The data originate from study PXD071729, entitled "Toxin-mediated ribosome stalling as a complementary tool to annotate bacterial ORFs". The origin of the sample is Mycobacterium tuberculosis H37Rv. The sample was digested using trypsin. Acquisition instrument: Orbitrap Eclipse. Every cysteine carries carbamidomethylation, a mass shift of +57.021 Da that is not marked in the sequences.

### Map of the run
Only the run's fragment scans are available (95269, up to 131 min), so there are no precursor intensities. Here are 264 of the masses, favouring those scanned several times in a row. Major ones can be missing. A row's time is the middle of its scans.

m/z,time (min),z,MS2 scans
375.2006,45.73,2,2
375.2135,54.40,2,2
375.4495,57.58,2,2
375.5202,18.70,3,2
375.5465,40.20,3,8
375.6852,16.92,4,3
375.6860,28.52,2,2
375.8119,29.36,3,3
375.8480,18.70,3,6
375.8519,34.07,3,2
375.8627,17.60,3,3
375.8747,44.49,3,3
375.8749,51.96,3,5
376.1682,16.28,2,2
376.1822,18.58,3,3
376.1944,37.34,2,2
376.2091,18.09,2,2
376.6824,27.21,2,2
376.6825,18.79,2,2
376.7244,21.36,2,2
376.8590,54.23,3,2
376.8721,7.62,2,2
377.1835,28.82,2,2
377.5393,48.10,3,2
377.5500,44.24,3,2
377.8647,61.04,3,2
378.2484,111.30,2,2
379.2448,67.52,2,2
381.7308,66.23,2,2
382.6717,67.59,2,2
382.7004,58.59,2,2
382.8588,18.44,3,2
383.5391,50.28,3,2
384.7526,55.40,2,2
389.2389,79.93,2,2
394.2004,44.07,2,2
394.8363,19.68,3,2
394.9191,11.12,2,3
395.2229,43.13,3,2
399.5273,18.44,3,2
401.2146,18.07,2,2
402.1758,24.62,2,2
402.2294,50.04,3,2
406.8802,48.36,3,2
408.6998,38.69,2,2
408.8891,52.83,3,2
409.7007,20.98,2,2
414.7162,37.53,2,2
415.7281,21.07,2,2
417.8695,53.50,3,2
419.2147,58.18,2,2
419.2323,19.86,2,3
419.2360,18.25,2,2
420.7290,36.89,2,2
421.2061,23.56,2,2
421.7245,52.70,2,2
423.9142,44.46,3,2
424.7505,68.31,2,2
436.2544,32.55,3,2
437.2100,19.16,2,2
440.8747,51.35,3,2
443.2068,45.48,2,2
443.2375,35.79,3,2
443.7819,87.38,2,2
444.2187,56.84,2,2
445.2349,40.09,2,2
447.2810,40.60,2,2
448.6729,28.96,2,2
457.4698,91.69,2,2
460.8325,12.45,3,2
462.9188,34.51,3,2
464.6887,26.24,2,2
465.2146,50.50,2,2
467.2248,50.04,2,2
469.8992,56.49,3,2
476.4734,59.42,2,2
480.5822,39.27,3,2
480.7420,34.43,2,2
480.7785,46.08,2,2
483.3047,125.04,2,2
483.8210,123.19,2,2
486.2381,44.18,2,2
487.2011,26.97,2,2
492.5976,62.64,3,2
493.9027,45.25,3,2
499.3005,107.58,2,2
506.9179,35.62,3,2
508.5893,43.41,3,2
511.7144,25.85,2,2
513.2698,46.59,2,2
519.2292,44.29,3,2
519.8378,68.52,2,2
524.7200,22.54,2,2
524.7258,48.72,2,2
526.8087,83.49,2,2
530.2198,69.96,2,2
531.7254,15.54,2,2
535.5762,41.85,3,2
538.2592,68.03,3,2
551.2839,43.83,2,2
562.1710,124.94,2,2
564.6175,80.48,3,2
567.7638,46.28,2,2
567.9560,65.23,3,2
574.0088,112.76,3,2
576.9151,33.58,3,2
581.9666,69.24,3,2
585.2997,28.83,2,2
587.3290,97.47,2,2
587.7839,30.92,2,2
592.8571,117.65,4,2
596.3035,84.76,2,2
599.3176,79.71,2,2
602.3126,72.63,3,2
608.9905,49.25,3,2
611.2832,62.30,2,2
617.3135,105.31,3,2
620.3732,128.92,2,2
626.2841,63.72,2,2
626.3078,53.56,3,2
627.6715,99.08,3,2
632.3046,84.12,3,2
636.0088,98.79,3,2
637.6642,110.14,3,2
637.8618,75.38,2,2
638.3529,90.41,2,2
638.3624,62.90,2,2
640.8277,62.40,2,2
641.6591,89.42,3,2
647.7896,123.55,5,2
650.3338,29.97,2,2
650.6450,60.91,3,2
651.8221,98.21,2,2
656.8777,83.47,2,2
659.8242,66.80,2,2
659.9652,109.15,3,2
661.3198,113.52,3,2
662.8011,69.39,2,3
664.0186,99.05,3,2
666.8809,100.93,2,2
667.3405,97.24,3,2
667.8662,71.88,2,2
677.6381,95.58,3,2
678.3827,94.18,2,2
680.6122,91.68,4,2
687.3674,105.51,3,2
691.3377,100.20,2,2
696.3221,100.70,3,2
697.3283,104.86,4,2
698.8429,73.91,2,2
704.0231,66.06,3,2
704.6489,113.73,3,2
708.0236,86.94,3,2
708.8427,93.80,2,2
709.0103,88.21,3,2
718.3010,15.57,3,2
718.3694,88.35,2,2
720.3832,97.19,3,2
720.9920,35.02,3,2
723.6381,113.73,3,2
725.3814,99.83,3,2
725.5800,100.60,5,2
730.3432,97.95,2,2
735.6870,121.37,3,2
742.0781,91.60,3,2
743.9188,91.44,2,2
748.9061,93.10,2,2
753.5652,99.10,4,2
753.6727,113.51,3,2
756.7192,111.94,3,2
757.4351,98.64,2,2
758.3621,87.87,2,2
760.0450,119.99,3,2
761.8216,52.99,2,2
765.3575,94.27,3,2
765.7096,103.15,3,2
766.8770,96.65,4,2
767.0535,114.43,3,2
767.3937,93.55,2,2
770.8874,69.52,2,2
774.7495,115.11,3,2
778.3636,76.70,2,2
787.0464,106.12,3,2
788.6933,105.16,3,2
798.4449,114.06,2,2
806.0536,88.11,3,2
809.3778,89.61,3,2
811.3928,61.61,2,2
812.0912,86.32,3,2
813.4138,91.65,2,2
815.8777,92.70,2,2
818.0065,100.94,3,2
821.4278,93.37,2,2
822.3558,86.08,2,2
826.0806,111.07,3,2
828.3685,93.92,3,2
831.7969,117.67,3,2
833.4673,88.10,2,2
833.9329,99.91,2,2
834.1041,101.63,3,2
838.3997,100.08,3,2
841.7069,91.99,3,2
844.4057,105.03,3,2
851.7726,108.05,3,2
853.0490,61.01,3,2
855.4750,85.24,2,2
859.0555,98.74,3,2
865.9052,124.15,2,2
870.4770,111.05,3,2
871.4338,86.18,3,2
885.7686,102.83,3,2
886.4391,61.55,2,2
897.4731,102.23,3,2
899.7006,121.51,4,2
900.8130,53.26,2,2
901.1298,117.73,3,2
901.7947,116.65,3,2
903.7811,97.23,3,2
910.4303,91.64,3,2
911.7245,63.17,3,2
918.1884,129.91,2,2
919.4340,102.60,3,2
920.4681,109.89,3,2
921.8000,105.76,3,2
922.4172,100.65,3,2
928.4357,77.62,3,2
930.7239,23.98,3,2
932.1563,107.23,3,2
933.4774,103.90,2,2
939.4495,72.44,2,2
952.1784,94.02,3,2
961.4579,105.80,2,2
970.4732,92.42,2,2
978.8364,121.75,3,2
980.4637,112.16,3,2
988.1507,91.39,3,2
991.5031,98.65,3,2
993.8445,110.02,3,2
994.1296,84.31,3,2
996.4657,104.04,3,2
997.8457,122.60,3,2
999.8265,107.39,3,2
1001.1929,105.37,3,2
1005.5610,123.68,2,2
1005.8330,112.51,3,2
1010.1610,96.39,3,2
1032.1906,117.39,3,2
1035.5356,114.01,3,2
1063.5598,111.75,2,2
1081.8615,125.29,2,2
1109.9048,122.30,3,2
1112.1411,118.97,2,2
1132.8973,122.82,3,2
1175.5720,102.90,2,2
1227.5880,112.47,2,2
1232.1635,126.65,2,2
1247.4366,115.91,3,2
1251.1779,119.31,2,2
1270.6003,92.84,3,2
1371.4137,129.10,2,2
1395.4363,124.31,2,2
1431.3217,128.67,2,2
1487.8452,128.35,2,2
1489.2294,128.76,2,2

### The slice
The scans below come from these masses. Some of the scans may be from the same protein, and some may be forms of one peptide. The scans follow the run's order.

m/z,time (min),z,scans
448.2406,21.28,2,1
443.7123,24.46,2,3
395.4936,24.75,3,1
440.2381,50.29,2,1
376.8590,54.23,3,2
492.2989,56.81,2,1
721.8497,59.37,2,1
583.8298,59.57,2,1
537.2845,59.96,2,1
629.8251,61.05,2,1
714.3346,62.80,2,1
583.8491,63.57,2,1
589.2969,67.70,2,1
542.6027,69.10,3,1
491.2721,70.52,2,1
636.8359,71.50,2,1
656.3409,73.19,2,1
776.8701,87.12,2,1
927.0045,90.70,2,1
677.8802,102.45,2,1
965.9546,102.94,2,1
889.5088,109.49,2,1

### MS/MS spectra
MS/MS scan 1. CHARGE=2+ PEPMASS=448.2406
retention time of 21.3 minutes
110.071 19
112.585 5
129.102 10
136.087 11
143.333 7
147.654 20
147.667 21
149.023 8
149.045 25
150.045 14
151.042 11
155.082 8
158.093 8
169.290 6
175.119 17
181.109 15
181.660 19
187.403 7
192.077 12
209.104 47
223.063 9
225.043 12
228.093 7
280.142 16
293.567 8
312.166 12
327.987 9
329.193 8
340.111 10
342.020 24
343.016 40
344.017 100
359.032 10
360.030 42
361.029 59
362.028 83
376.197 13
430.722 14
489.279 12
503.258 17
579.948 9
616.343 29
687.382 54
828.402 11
Call: AHALSSPGR 99%
Fragment ions:
imm. H 110.071
y(1)-NH3 158.093
y(1) 175.119
a(2) 181.109
b(2) 209.104
b(3) 280.142
y(3)-NH3 312.166
y(3) 329.193
y(5) 503.258
y(6) 616.343
y(7) 687.382

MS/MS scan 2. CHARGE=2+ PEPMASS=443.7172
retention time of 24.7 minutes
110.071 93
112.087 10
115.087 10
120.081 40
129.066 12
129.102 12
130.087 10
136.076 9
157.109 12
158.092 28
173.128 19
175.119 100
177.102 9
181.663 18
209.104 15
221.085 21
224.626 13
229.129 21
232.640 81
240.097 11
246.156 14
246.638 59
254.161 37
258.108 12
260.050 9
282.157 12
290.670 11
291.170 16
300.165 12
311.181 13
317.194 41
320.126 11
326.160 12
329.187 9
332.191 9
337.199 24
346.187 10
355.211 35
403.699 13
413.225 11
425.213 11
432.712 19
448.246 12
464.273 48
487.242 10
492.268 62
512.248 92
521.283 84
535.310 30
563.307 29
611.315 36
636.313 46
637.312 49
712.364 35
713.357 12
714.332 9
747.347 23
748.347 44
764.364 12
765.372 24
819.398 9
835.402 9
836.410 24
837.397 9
Call: SSTVSSYR 99%
Fragment ions:
imm. R-NH3 112.087
imm. Y 136.076
y(1)-H2O 157.109
y(1)-NH3 158.092
y(1) 175.119
b(3)-H2O 258.108
y(3) 425.213
y(4) 512.248
y(5) 611.315
y(6) 712.364
Likely also present: RPTHAQDGFAAR/3 at m/z 442.89, with y(2) 246.156, b(2) 254.161, y(3) 317.194, b(3) 355.211, b(4) 492.268, y(5) 521.283, b(5) 563.307, y(6) 636.313, y(7) 764.364, y(8) 835.402

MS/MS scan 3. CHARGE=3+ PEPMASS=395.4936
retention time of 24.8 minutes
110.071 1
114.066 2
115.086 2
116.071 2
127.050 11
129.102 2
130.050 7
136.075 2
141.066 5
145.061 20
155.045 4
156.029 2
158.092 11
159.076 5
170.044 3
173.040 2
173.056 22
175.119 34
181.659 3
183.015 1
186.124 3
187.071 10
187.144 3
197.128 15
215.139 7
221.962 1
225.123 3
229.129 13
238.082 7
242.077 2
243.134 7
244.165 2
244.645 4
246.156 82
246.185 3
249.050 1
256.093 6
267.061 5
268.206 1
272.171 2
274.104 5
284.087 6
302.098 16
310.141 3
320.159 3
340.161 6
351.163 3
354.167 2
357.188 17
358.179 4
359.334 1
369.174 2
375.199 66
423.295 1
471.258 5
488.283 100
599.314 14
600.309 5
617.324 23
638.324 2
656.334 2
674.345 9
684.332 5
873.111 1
Call: none found
Several fragments fit a peptide of similar m/z: DGELEAR/2 at m/z 395.19, with b(2) 173.056, y(1) 175.119, y(2) 246.156, b(3) 302.098, y(3) 375.199, y(4) 488.283, y(5) 617.324, y(6) 674.345

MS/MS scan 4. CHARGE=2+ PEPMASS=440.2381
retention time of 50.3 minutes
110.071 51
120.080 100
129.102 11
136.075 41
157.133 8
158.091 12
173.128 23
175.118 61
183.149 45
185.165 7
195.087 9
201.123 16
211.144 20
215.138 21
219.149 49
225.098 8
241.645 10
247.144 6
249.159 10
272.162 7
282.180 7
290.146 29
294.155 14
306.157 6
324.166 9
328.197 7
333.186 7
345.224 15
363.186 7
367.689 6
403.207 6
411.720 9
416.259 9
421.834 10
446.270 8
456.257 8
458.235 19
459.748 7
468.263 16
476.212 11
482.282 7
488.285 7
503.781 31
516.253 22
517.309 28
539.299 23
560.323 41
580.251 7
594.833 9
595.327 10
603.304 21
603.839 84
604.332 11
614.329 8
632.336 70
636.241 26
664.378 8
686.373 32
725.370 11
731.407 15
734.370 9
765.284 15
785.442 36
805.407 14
Call: QSFALSAR 90% / FVDTAGLR as its M+1 isotope 5%
More than one peptide fits the precursor and some of the fragments.
Fragment ions under the best match:
imm. F 120.080
y(1)-NH3 158.091
y(1) 175.118
y(3) 333.186
y(7)-NH3++ 367.689
y(4) 446.270
y(5) 517.309
y(6) 664.378
y(7)-NH3 734.370
Likely also present: VSHPIVFGHAVR/3 at m/z 440.25, with b(3) 324.166, y(3) 345.224, y(4) 482.282, y(5) 539.299, y(6) 686.373, y(7) 785.442

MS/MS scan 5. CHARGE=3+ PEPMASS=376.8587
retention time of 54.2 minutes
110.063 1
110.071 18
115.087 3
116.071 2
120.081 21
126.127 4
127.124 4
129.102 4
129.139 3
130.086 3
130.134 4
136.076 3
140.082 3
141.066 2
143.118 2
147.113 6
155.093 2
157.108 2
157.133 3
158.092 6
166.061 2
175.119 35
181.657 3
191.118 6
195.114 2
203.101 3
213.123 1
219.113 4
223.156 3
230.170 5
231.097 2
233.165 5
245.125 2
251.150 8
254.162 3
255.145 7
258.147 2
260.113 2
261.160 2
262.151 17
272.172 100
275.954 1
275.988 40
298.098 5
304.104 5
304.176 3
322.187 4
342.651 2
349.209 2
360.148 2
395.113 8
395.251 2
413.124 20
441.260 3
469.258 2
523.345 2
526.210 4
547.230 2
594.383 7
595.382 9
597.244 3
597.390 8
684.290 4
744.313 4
Call: IFALHCDPR 98%
Fragment ions:
imm. H 110.071
imm. F 120.081
y(1)-H2O 157.108
y(1)-NH3 158.092
y(1) 175.119
FA-CO internal 191.118
FA internal 219.113
LH-CO internal 223.156
a(2) 233.165
LH internal 251.150
y(2)-H2O 254.162
y(2)-NH3 255.145
b(2) 261.160
y(2) 272.172
HC internal 298.098
ALH internal 322.187
y(5)++ 342.651
HCD internal 413.124
FALH internal 469.258
LHCD internal 526.210
y(4) 547.230
y(5) 684.290

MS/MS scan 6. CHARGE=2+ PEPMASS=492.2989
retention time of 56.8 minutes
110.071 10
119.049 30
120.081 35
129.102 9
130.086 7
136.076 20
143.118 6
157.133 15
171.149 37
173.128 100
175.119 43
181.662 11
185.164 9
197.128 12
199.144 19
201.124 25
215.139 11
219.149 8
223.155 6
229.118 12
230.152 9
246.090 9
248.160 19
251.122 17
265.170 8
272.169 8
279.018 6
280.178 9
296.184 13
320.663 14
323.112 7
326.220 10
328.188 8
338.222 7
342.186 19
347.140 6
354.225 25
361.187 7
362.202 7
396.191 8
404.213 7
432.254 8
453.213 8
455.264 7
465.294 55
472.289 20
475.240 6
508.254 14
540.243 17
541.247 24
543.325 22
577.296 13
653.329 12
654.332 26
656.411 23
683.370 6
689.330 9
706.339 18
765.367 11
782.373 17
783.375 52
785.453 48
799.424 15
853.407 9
Call: VVEIAPTVR 99%
Fragment ions:
a(2) 171.149
y(1) 175.119
b(2) 199.144
y(5)++ 272.169
b(3) 328.188
y(4)-NH3 455.264
y(4) 472.289
y(5) 543.325
y(6) 656.411
y(7) 785.453
Likely also present: SLELSYDR/2 at m/z 491.75, with b(2) 201.124, y(3) 453.213, y(4) 540.243, y(5) 653.329, y(6) 782.373

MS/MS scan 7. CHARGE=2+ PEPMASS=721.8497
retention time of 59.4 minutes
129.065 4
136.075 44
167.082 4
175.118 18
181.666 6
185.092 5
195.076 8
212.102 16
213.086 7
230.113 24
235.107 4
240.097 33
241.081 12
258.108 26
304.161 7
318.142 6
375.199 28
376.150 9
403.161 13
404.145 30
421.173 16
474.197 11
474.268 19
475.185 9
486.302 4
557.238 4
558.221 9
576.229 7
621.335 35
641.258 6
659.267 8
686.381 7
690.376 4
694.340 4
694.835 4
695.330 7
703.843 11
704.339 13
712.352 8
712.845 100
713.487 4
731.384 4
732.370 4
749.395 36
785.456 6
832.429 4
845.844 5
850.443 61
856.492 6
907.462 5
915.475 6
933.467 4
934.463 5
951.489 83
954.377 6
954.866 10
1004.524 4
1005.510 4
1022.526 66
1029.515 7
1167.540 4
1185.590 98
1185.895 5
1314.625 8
Call: QEYATTQFVAER 99%
Fragment ions:
imm. Y 136.075
y(1) 175.118
a(2) 230.113
YA internal 235.107
b(2)-H2O 240.097
b(2)-NH3 241.081
b(2) 258.108
y(2) 304.161
y(3) 375.199
b(3)-H2O 403.161
b(3)-NH3 404.145
b(3) 421.173
b(4)-H2O 474.197
y(4) 474.268
b(4)-NH3 475.185
b(5)-NH3 576.229
y(5) 621.335
precursor-H2O++ 712.845
y(6)-H2O 731.384
y(6)-NH3 732.370
y(6) 749.395
y(7)-H2O 832.429
y(7) 850.443
y(8)-NH3 934.463
y(8) 951.489
y(9)-H2O 1004.524
y(9) 1022.526
y(10) 1185.590
y(11) 1314.625

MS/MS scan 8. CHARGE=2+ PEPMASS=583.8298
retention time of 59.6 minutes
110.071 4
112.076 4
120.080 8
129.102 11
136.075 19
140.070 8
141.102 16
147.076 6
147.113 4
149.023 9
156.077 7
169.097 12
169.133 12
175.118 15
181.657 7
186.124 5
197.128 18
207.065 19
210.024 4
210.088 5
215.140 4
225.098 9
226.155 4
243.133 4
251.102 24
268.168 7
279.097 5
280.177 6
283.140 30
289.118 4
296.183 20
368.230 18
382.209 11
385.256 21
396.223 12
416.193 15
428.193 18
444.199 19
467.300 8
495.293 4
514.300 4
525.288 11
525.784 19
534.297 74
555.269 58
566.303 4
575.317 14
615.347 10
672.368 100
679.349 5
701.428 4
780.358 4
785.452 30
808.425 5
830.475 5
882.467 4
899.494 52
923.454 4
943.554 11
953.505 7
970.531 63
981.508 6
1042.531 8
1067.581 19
Call: VPANLGTEPLR 99%
Fragment ions:
PA-CO internal 141.102
PA internal 169.097
a(2) 169.133
y(1) 175.118
b(2) 197.128
b(3) 268.168
PAN internal 283.140
y(3)-NH3 368.230
b(4) 382.209
y(3) 385.256
PANL internal 396.223
a(5) 467.300
b(5) 495.293
y(4) 514.300
y(10)-H2O++ 525.288
y(10)-NH3++ 525.784
y(10)++ 534.297
precursor-NH3++ 575.317
y(5) 615.347
y(6) 672.368
y(7) 785.452
y(8)-NH3 882.467
y(8) 899.494
y(9)-NH3 953.505
y(9) 970.531
y(10) 1067.581

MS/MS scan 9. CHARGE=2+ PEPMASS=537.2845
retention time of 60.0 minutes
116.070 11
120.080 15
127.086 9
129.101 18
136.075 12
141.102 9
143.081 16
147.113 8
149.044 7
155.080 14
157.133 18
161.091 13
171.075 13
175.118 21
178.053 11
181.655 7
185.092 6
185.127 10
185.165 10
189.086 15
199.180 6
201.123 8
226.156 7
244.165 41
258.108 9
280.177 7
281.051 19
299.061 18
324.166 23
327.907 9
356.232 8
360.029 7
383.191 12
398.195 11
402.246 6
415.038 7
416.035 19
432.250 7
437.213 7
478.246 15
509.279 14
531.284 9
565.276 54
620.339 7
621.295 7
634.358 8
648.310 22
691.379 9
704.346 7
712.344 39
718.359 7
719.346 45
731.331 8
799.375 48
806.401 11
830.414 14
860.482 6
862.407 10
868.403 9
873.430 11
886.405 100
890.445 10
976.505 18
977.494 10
Call: PGLDAGGYVPK 99%
Fragment ions:
a(2) 127.086
y(1)-H2O 129.101
imm. Y 136.075
y(1) 147.113
b(2) 155.080
y(2)-H2O 226.156
y(2) 244.165
b(4) 383.191
y(6) 620.339
y(7) 691.379
b(8) 731.331
y(8) 806.401
y(10) 976.505

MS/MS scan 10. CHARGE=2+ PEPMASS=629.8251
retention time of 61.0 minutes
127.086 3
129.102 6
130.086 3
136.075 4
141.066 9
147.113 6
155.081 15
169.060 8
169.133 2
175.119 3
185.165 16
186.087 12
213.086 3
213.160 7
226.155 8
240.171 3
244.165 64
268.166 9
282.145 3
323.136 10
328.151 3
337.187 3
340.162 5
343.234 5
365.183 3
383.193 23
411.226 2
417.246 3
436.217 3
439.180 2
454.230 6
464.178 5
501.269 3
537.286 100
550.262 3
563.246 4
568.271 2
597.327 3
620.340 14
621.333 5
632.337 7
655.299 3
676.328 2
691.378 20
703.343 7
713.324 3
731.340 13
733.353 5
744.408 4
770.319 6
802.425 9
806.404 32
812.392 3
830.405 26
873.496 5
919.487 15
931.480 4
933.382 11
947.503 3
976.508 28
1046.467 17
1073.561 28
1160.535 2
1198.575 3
Against scan 9, the neutral mass is about 185.08 Da heavier. Recurring here: that scan's y(1), y(2), y(6), y(7), y(8) and y(10). Moved by the same mass: that scan's b(2) to 340.162 (b(4) here), b(4) to 568.271 (b(6) here).
Call: ANPGLDAGGYVPK 99%
Fragment ions:
PG-CO internal 127.086
y(1)-H2O 129.102
y(1)-NH3 130.086
imm. Y 136.075
y(1) 147.113
PG internal 155.081
b(2)-NH3 169.060
b(2) 186.087
y(2)-H2O 226.155
y(2) 244.165
PGL internal 268.166
b(4)-NH3 323.136
b(4) 340.162
y(3) 343.234
PGLD internal 383.193
b(5)-NH3 436.217
PGLDA internal 454.230
y(11)++ 537.286
b(6)-H2O 550.262
b(6) 568.271
y(6) 620.340
y(7) 691.378
y(8) 806.404
y(9) 919.487
y(10) 976.508
y(11) 1073.561

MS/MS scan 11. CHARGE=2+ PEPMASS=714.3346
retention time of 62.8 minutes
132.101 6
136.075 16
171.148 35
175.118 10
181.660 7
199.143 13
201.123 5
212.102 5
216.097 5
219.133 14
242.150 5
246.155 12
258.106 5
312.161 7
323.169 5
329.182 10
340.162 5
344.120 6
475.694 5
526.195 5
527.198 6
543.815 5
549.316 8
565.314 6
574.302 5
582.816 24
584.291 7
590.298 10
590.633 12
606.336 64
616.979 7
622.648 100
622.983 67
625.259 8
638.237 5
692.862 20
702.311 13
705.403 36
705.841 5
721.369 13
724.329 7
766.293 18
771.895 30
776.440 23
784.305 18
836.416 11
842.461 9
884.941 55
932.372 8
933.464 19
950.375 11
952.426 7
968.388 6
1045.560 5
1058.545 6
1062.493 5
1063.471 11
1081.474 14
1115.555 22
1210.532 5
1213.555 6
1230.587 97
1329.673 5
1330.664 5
Call: EQTCHQPSLQSL 90%
Fragment ions:
y(1) 132.101
y(2)-H2O 201.123
y(2) 219.133
b(2) 258.106
y(3)-H2O 329.182
b(8)-H2O++ 475.694
b(5)-H2O 638.237
b(6)-H2O 766.293
b(6) 784.305
b(8)-H2O 950.375
b(8) 968.388
b(9)-H2O 1063.471
b(9) 1081.474

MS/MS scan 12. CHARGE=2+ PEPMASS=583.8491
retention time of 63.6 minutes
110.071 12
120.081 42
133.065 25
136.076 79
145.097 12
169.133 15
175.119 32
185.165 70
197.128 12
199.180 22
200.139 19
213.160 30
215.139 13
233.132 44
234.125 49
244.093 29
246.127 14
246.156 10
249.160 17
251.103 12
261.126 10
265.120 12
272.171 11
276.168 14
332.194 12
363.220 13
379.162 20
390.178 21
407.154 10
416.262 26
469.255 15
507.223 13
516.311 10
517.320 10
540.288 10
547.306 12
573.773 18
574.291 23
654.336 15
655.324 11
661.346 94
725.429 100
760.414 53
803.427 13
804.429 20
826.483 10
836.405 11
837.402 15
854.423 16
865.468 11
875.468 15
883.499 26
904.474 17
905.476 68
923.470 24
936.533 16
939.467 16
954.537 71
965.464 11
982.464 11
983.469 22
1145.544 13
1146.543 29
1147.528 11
Call: VLAGTPAATLPR 99%
Fragment ions:
y(1) 175.119
a(2) 185.165
b(2) 213.160
y(2) 272.171
y(7)++ 363.220
y(10)-NH3++ 469.255
y(7) 725.429
y(8) 826.483
y(9) 883.499
y(10)-H2O 936.533
y(10) 954.537
Likely also present: NFQVIYEQANAHGQK/3 at m/z 582.96, with y(3) 332.194, b(3) 390.178, y(5) 540.288, y(6) 654.336, y(9) 982.464

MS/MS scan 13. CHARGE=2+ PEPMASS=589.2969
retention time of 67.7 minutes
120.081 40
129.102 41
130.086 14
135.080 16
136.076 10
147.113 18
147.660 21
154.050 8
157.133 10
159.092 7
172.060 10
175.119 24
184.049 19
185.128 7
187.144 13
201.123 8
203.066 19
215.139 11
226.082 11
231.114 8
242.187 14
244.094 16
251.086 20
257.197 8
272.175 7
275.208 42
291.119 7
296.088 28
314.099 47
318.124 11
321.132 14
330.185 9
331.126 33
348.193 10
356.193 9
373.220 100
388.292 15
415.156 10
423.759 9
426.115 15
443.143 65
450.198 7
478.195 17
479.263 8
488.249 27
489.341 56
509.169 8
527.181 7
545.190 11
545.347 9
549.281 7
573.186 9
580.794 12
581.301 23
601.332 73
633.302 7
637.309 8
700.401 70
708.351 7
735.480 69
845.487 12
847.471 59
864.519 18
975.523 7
Call: SDQFVLDPTR 99%
Fragment ions:
imm. F 120.081
y(1) 175.119
b(2) 203.066
DQ internal 244.094
b(3)-NH3 314.099
b(3) 331.126
y(3)-NH3 356.193
y(3) 373.220
a(4) 450.198
b(4) 478.195
y(8)-H2O++ 479.263
y(4) 488.249
y(5) 601.332
y(6) 700.401
y(7) 847.471
y(8) 975.523

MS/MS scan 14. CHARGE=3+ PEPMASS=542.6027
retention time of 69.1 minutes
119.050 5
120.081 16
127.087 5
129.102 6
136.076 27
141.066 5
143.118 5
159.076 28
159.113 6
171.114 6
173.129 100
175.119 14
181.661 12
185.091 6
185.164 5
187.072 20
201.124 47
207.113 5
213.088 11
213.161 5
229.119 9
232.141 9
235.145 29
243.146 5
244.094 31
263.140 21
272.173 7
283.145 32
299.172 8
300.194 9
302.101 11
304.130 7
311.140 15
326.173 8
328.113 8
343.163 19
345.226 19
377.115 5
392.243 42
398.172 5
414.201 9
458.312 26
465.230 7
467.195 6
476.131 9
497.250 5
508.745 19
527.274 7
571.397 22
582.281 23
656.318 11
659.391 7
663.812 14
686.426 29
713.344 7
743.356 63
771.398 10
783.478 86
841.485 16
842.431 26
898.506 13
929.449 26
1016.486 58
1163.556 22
Call: SLVYFSSVSENTHR 99%
Fragment ions:
imm. F 120.081
imm. Y 136.076
a(2) 173.129
y(1) 175.119
LV-CO internal 185.164
b(2) 201.124
LV internal 213.161
VY-CO internal 235.145
EN internal 244.094
VY internal 263.140
YF-CO internal 283.145
b(3) 300.194
YF internal 311.140
YFS internal 398.172
y(8)++ 465.230
y(9)++ 508.745
y(4) 527.274
y(10)++ 582.281
y(5) 656.318
y(11)++ 663.812
y(12)++ 713.344
y(6) 743.356
y(7) 842.431
y(8) 929.449
y(9) 1016.486
y(10) 1163.556
Likely also present: DADPDLIIGR/2 at m/z 542.79, with b(2) 187.072, y(2) 232.141, b(3) 302.101, y(3) 345.226, y(4) 458.312, y(5) 571.397, y(6) 686.426, y(7) 783.478, y(8) 898.506

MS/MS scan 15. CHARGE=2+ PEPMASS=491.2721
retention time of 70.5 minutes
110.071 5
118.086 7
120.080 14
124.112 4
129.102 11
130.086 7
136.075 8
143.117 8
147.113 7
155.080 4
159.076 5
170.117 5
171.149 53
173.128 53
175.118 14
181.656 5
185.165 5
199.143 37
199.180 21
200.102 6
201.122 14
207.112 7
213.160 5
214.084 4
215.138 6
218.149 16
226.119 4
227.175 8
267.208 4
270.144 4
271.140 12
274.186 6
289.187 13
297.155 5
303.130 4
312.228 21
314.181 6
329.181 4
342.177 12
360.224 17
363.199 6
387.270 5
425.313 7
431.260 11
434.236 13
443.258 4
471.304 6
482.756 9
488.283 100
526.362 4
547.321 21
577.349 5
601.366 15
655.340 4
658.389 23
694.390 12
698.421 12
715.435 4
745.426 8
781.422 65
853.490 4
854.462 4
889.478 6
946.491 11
Call: SISFLASTR 99%
Fragment ions:
imm. F 120.080
a(2) 173.128
y(1) 175.118
b(2) 201.122
b(3)-H2O 270.144
y(3) 363.199
y(4) 434.236
precursor-NH3++ 482.756
y(5) 547.321
y(6) 694.390
y(7) 781.422
Likely also present: VVLITGGSSGIGAAAAK/3 at m/z 491.29, with y(1) 147.113, b(2) 199.143, y(2) 218.149, y(3) 289.187, b(3) 312.228, y(4) 360.224, b(4) 425.313, y(5) 431.260, y(6) 488.283, b(5) 526.362, y(7) 601.366, y(8) 658.389, y(9) 745.426, y(11) 889.478, y(12) 946.491

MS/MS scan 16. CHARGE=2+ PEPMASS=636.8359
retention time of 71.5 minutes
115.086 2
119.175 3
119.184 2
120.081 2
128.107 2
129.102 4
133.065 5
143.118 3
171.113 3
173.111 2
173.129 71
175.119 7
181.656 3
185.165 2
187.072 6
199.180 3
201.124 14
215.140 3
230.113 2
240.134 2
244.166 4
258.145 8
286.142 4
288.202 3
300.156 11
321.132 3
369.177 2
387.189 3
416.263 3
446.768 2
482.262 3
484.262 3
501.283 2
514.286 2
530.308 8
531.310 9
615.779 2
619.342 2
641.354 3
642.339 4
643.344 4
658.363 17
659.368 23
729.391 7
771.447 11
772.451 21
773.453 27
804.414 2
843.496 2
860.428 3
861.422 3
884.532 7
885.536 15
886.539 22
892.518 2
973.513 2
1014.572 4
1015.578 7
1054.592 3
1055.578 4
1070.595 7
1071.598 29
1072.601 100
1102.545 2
Call: AVELMAETVGPR 90%
Fragment ions:
a(2) 143.118
b(2) 171.113
y(1) 175.119
b(3) 300.156
y(7) 729.391
y(8) 860.428
y(9) 973.513
y(10) 1102.545
Likely also present: TVGELIQNQIR/2 at m/z 635.86, with b(2) 201.124, b(3) 258.145, y(2) 288.202, b(4) 387.189, y(3) 416.263, y(4) 530.308, y(5) 658.363, y(6) 771.447, y(7) 884.532, y(9) 1070.595

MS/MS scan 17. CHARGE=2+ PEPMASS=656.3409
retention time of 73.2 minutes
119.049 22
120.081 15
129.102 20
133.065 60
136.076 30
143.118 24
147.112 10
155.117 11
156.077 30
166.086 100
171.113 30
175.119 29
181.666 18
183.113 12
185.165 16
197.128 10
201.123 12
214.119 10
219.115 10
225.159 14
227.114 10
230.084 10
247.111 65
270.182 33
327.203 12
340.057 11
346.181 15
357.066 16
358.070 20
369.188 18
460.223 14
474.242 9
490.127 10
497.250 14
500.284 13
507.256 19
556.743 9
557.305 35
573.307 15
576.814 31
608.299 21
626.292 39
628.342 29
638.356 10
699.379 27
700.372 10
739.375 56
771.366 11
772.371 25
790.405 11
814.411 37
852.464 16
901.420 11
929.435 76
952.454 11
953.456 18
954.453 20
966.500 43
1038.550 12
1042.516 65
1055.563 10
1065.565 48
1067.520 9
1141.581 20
Call: VM[Oxidation]VNIIEQAAAH 99%
Fragment ions:
y(1) 156.077
b(2)-CH4SO 183.113
AAA internal 214.119
a(2) 219.115
y(2) 227.114
b(2) 247.111
VNI internal 327.203
b(3) 346.181
y(4) 369.188
b(4) 460.223
M[Oxidation]VNI internal 474.242
y(5) 497.250
b(5) 573.307
y(6) 626.292
y(7) 739.375
y(8) 852.464
y(9) 966.500
y(10) 1065.565
Likely also present: VAVLDDAAGPLDR/2 at m/z 656.35, with b(2) 171.113, y(1) 175.119, b(3) 270.182, y(4) 500.284, y(5) 557.305, y(6) 628.342, y(7) 699.379, y(8) 814.411, y(9) 929.435, y(10) 1042.516, y(11) 1141.581

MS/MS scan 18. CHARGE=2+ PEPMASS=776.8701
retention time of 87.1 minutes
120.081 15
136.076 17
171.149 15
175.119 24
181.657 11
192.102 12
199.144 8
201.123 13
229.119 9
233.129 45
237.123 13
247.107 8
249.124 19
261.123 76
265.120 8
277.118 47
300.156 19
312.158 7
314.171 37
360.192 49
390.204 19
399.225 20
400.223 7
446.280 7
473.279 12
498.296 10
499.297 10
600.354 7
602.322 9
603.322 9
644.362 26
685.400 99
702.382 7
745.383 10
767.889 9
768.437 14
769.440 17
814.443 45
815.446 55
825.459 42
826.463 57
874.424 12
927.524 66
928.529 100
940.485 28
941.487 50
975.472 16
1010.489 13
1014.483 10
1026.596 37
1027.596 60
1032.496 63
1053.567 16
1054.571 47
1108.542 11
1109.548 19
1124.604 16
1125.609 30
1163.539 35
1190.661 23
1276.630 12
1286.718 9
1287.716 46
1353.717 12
Call: FELMGTEDDVAAVR 99%
Fragment ions:
imm. F 120.081
y(1) 175.119
a(2) 249.124
b(2) 277.118
b(3) 390.204
y(7) 745.383
y(8) 874.424
y(9) 975.472
y(10)-H2O 1014.483
y(10) 1032.496
y(11) 1163.539
y(12) 1276.630
Likely also present: VVDLAIDGPAGPIGTR/2 at m/z 775.93, with b(2) 199.144, b(3) 314.171, y(8) 768.437, y(9) 825.459, y(10) 940.485, y(11) 1053.567, y(12) 1124.604

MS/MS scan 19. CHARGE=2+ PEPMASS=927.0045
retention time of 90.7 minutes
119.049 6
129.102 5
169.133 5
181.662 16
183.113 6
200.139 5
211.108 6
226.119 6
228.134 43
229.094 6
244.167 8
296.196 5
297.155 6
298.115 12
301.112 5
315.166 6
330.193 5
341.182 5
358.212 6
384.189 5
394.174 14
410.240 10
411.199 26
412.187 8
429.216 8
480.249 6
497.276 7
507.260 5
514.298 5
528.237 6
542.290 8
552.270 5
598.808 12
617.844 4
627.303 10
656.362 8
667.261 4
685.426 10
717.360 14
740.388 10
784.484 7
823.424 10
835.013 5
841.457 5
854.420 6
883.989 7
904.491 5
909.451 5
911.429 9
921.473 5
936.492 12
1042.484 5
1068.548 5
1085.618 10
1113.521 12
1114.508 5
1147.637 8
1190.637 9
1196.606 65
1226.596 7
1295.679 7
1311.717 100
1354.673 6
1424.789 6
Call: LNNSLPESDVVLTINPK 95%
Fragment ions:
y(1)-H2O 129.102
a(2) 200.139
b(2)-NH3 211.108
b(2) 228.134
y(2) 244.167
NSL-H2O internal 297.155
NSL internal 315.166
y(3)-NH3 341.182
y(3) 358.212
b(4)-H2O 411.199
b(4)-NH3 412.187
b(4) 429.216
a(5) 514.298
b(5) 542.290
PESDVV internal 627.303
y(12)++ 656.362
y(6) 685.426
y(7) 784.484
y(10) 1085.618
y(12) 1311.717
y(13) 1424.789

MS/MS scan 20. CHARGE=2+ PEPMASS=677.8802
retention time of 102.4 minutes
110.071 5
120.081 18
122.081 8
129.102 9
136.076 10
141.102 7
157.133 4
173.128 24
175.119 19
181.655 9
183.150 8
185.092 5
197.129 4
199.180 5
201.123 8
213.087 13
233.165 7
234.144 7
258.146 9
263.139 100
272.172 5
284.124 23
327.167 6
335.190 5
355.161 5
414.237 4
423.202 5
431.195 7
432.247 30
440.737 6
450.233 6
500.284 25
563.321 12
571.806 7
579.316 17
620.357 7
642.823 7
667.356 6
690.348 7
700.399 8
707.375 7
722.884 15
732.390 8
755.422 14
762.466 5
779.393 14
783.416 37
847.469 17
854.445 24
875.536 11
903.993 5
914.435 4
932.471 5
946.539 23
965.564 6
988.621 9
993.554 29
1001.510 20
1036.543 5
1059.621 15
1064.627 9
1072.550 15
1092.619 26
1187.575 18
Call: no reliable match

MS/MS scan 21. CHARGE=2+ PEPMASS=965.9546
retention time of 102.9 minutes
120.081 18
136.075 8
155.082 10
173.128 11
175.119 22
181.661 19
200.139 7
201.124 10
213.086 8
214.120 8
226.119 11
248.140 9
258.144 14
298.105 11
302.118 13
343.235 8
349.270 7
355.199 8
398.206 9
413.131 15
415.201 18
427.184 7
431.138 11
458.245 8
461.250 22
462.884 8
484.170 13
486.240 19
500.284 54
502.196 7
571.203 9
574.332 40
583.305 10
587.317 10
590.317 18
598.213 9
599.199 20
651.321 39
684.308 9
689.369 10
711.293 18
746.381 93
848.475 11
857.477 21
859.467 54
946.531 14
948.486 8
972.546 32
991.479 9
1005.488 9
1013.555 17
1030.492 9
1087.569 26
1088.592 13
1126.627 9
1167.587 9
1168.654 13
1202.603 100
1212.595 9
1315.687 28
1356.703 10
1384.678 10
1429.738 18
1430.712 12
Call: EADDANIDDLLGDLGGTAR 99%
Fragment ions:
y(1) 175.119
b(3)-H2O 298.105
b(4)-H2O 413.131
b(4) 431.138
y(5) 461.250
b(5)-H2O 484.170
y(6) 574.332
b(6)-H2O 598.213
b(6)-NH3 599.199
y(7) 689.369
b(7)-H2O 711.293
y(8) 746.381
y(9) 859.467
y(10) 972.546
y(11) 1087.569
y(12) 1202.603
y(13) 1315.687
y(14) 1429.738

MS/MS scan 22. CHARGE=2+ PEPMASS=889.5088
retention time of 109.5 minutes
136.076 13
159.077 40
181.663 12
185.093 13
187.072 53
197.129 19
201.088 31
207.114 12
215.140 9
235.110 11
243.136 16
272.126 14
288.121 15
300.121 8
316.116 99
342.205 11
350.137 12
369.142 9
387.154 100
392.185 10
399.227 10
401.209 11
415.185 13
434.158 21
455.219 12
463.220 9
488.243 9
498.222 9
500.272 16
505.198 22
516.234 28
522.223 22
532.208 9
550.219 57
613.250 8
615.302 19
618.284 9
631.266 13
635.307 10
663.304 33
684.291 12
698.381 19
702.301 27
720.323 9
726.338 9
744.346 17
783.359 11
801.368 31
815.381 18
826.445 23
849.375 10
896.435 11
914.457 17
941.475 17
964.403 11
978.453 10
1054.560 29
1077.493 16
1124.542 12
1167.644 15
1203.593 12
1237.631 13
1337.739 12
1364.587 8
Call: LEVVGLILDGAPISPER 90%
Fragment ions:
a(2) 215.140
b(2) 243.136
b(3) 342.205
y(3) 401.209
y(4) 488.243
y(6) 698.381
y(8) 826.445
y(9) 941.475
y(10) 1054.560
y(11) 1167.644
y(13) 1337.739

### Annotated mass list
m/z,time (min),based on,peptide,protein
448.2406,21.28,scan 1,AHALSSPGR,Conserved protein (O05296)
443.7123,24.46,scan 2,SSTVSSYR,adi
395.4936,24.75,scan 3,not assigned,-
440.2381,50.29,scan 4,QSFALSAR,glpD1
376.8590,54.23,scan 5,IFALHCDPR,amiA1
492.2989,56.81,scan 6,VVEIAPTVR,glpD1
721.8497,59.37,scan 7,QEYATTQFVAER,amiA1
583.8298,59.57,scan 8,VPANLGTEPLR,Conserved protein (O05296)
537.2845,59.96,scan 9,PGLDAGGYVPK,nrdI
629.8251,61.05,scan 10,ANPGLDAGGYVPK,nrdI
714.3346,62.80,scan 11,EQTCHQPSLQSL,nrdI
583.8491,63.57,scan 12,VLAGTPAATLPR,glpD1
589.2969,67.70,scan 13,SDQFVLDPTR,adi
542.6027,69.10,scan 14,SLVYFSSVSENTHR,nrdI
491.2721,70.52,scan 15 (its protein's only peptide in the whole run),SISFLASTR,yrbE1B (rests on one peptide)
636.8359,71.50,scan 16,AVELMAETVGPR,deoC
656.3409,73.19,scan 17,VM[Oxidation]VNIIEQAAAH,amiA1
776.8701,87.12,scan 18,FELMGTEDDVAAVR,nrdI
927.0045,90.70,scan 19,LNNSLPESDVVLTINPK,cdh
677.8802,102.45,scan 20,not assigned,-
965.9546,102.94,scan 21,EADDANIDDLLGDLGGTAR,Rv1264
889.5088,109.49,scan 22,LEVVGLILDGAPISPER,Conserved protein (O05296)

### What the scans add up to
- Scans 1, 8 and 22: 3 peptides of Conserved protein (Rv1194c, O05296). These scans cover residues 76-86, 171-187 and 406-414 of its 421 residues.
- Scans 2 and 13: 2 peptides of Probable amino acid decarboxylase (adi, I6X4K0). These scans cover residues 670-677 and 693-702 of its 947 residues.
- Scans 4, 6 and 12: 3 peptides of Glycerol-3-phosphate dehydrogenase 1 (glpD1, P9WN81). These scans cover residues 139-150, 159-167 and 226-233 of its 516 residues.
- Scans 5, 7 and 17: 3 peptides of Possible N-acyl-L-amino acid amidohydrolase AmiA1 (N-acyl-L-amino acid aminohydrolase) (amiA1, L7N663). These scans cover residues 34-45, 160-168 and 378-389 of its 389 residues.
- Scans 9, 10, 11, 14 and 18: 5 peptides of Protein NrdI (nrdI, P9WIZ3). These scans cover residues 7-20, 56-68, 117-130 and 139-150 of its 150 residues.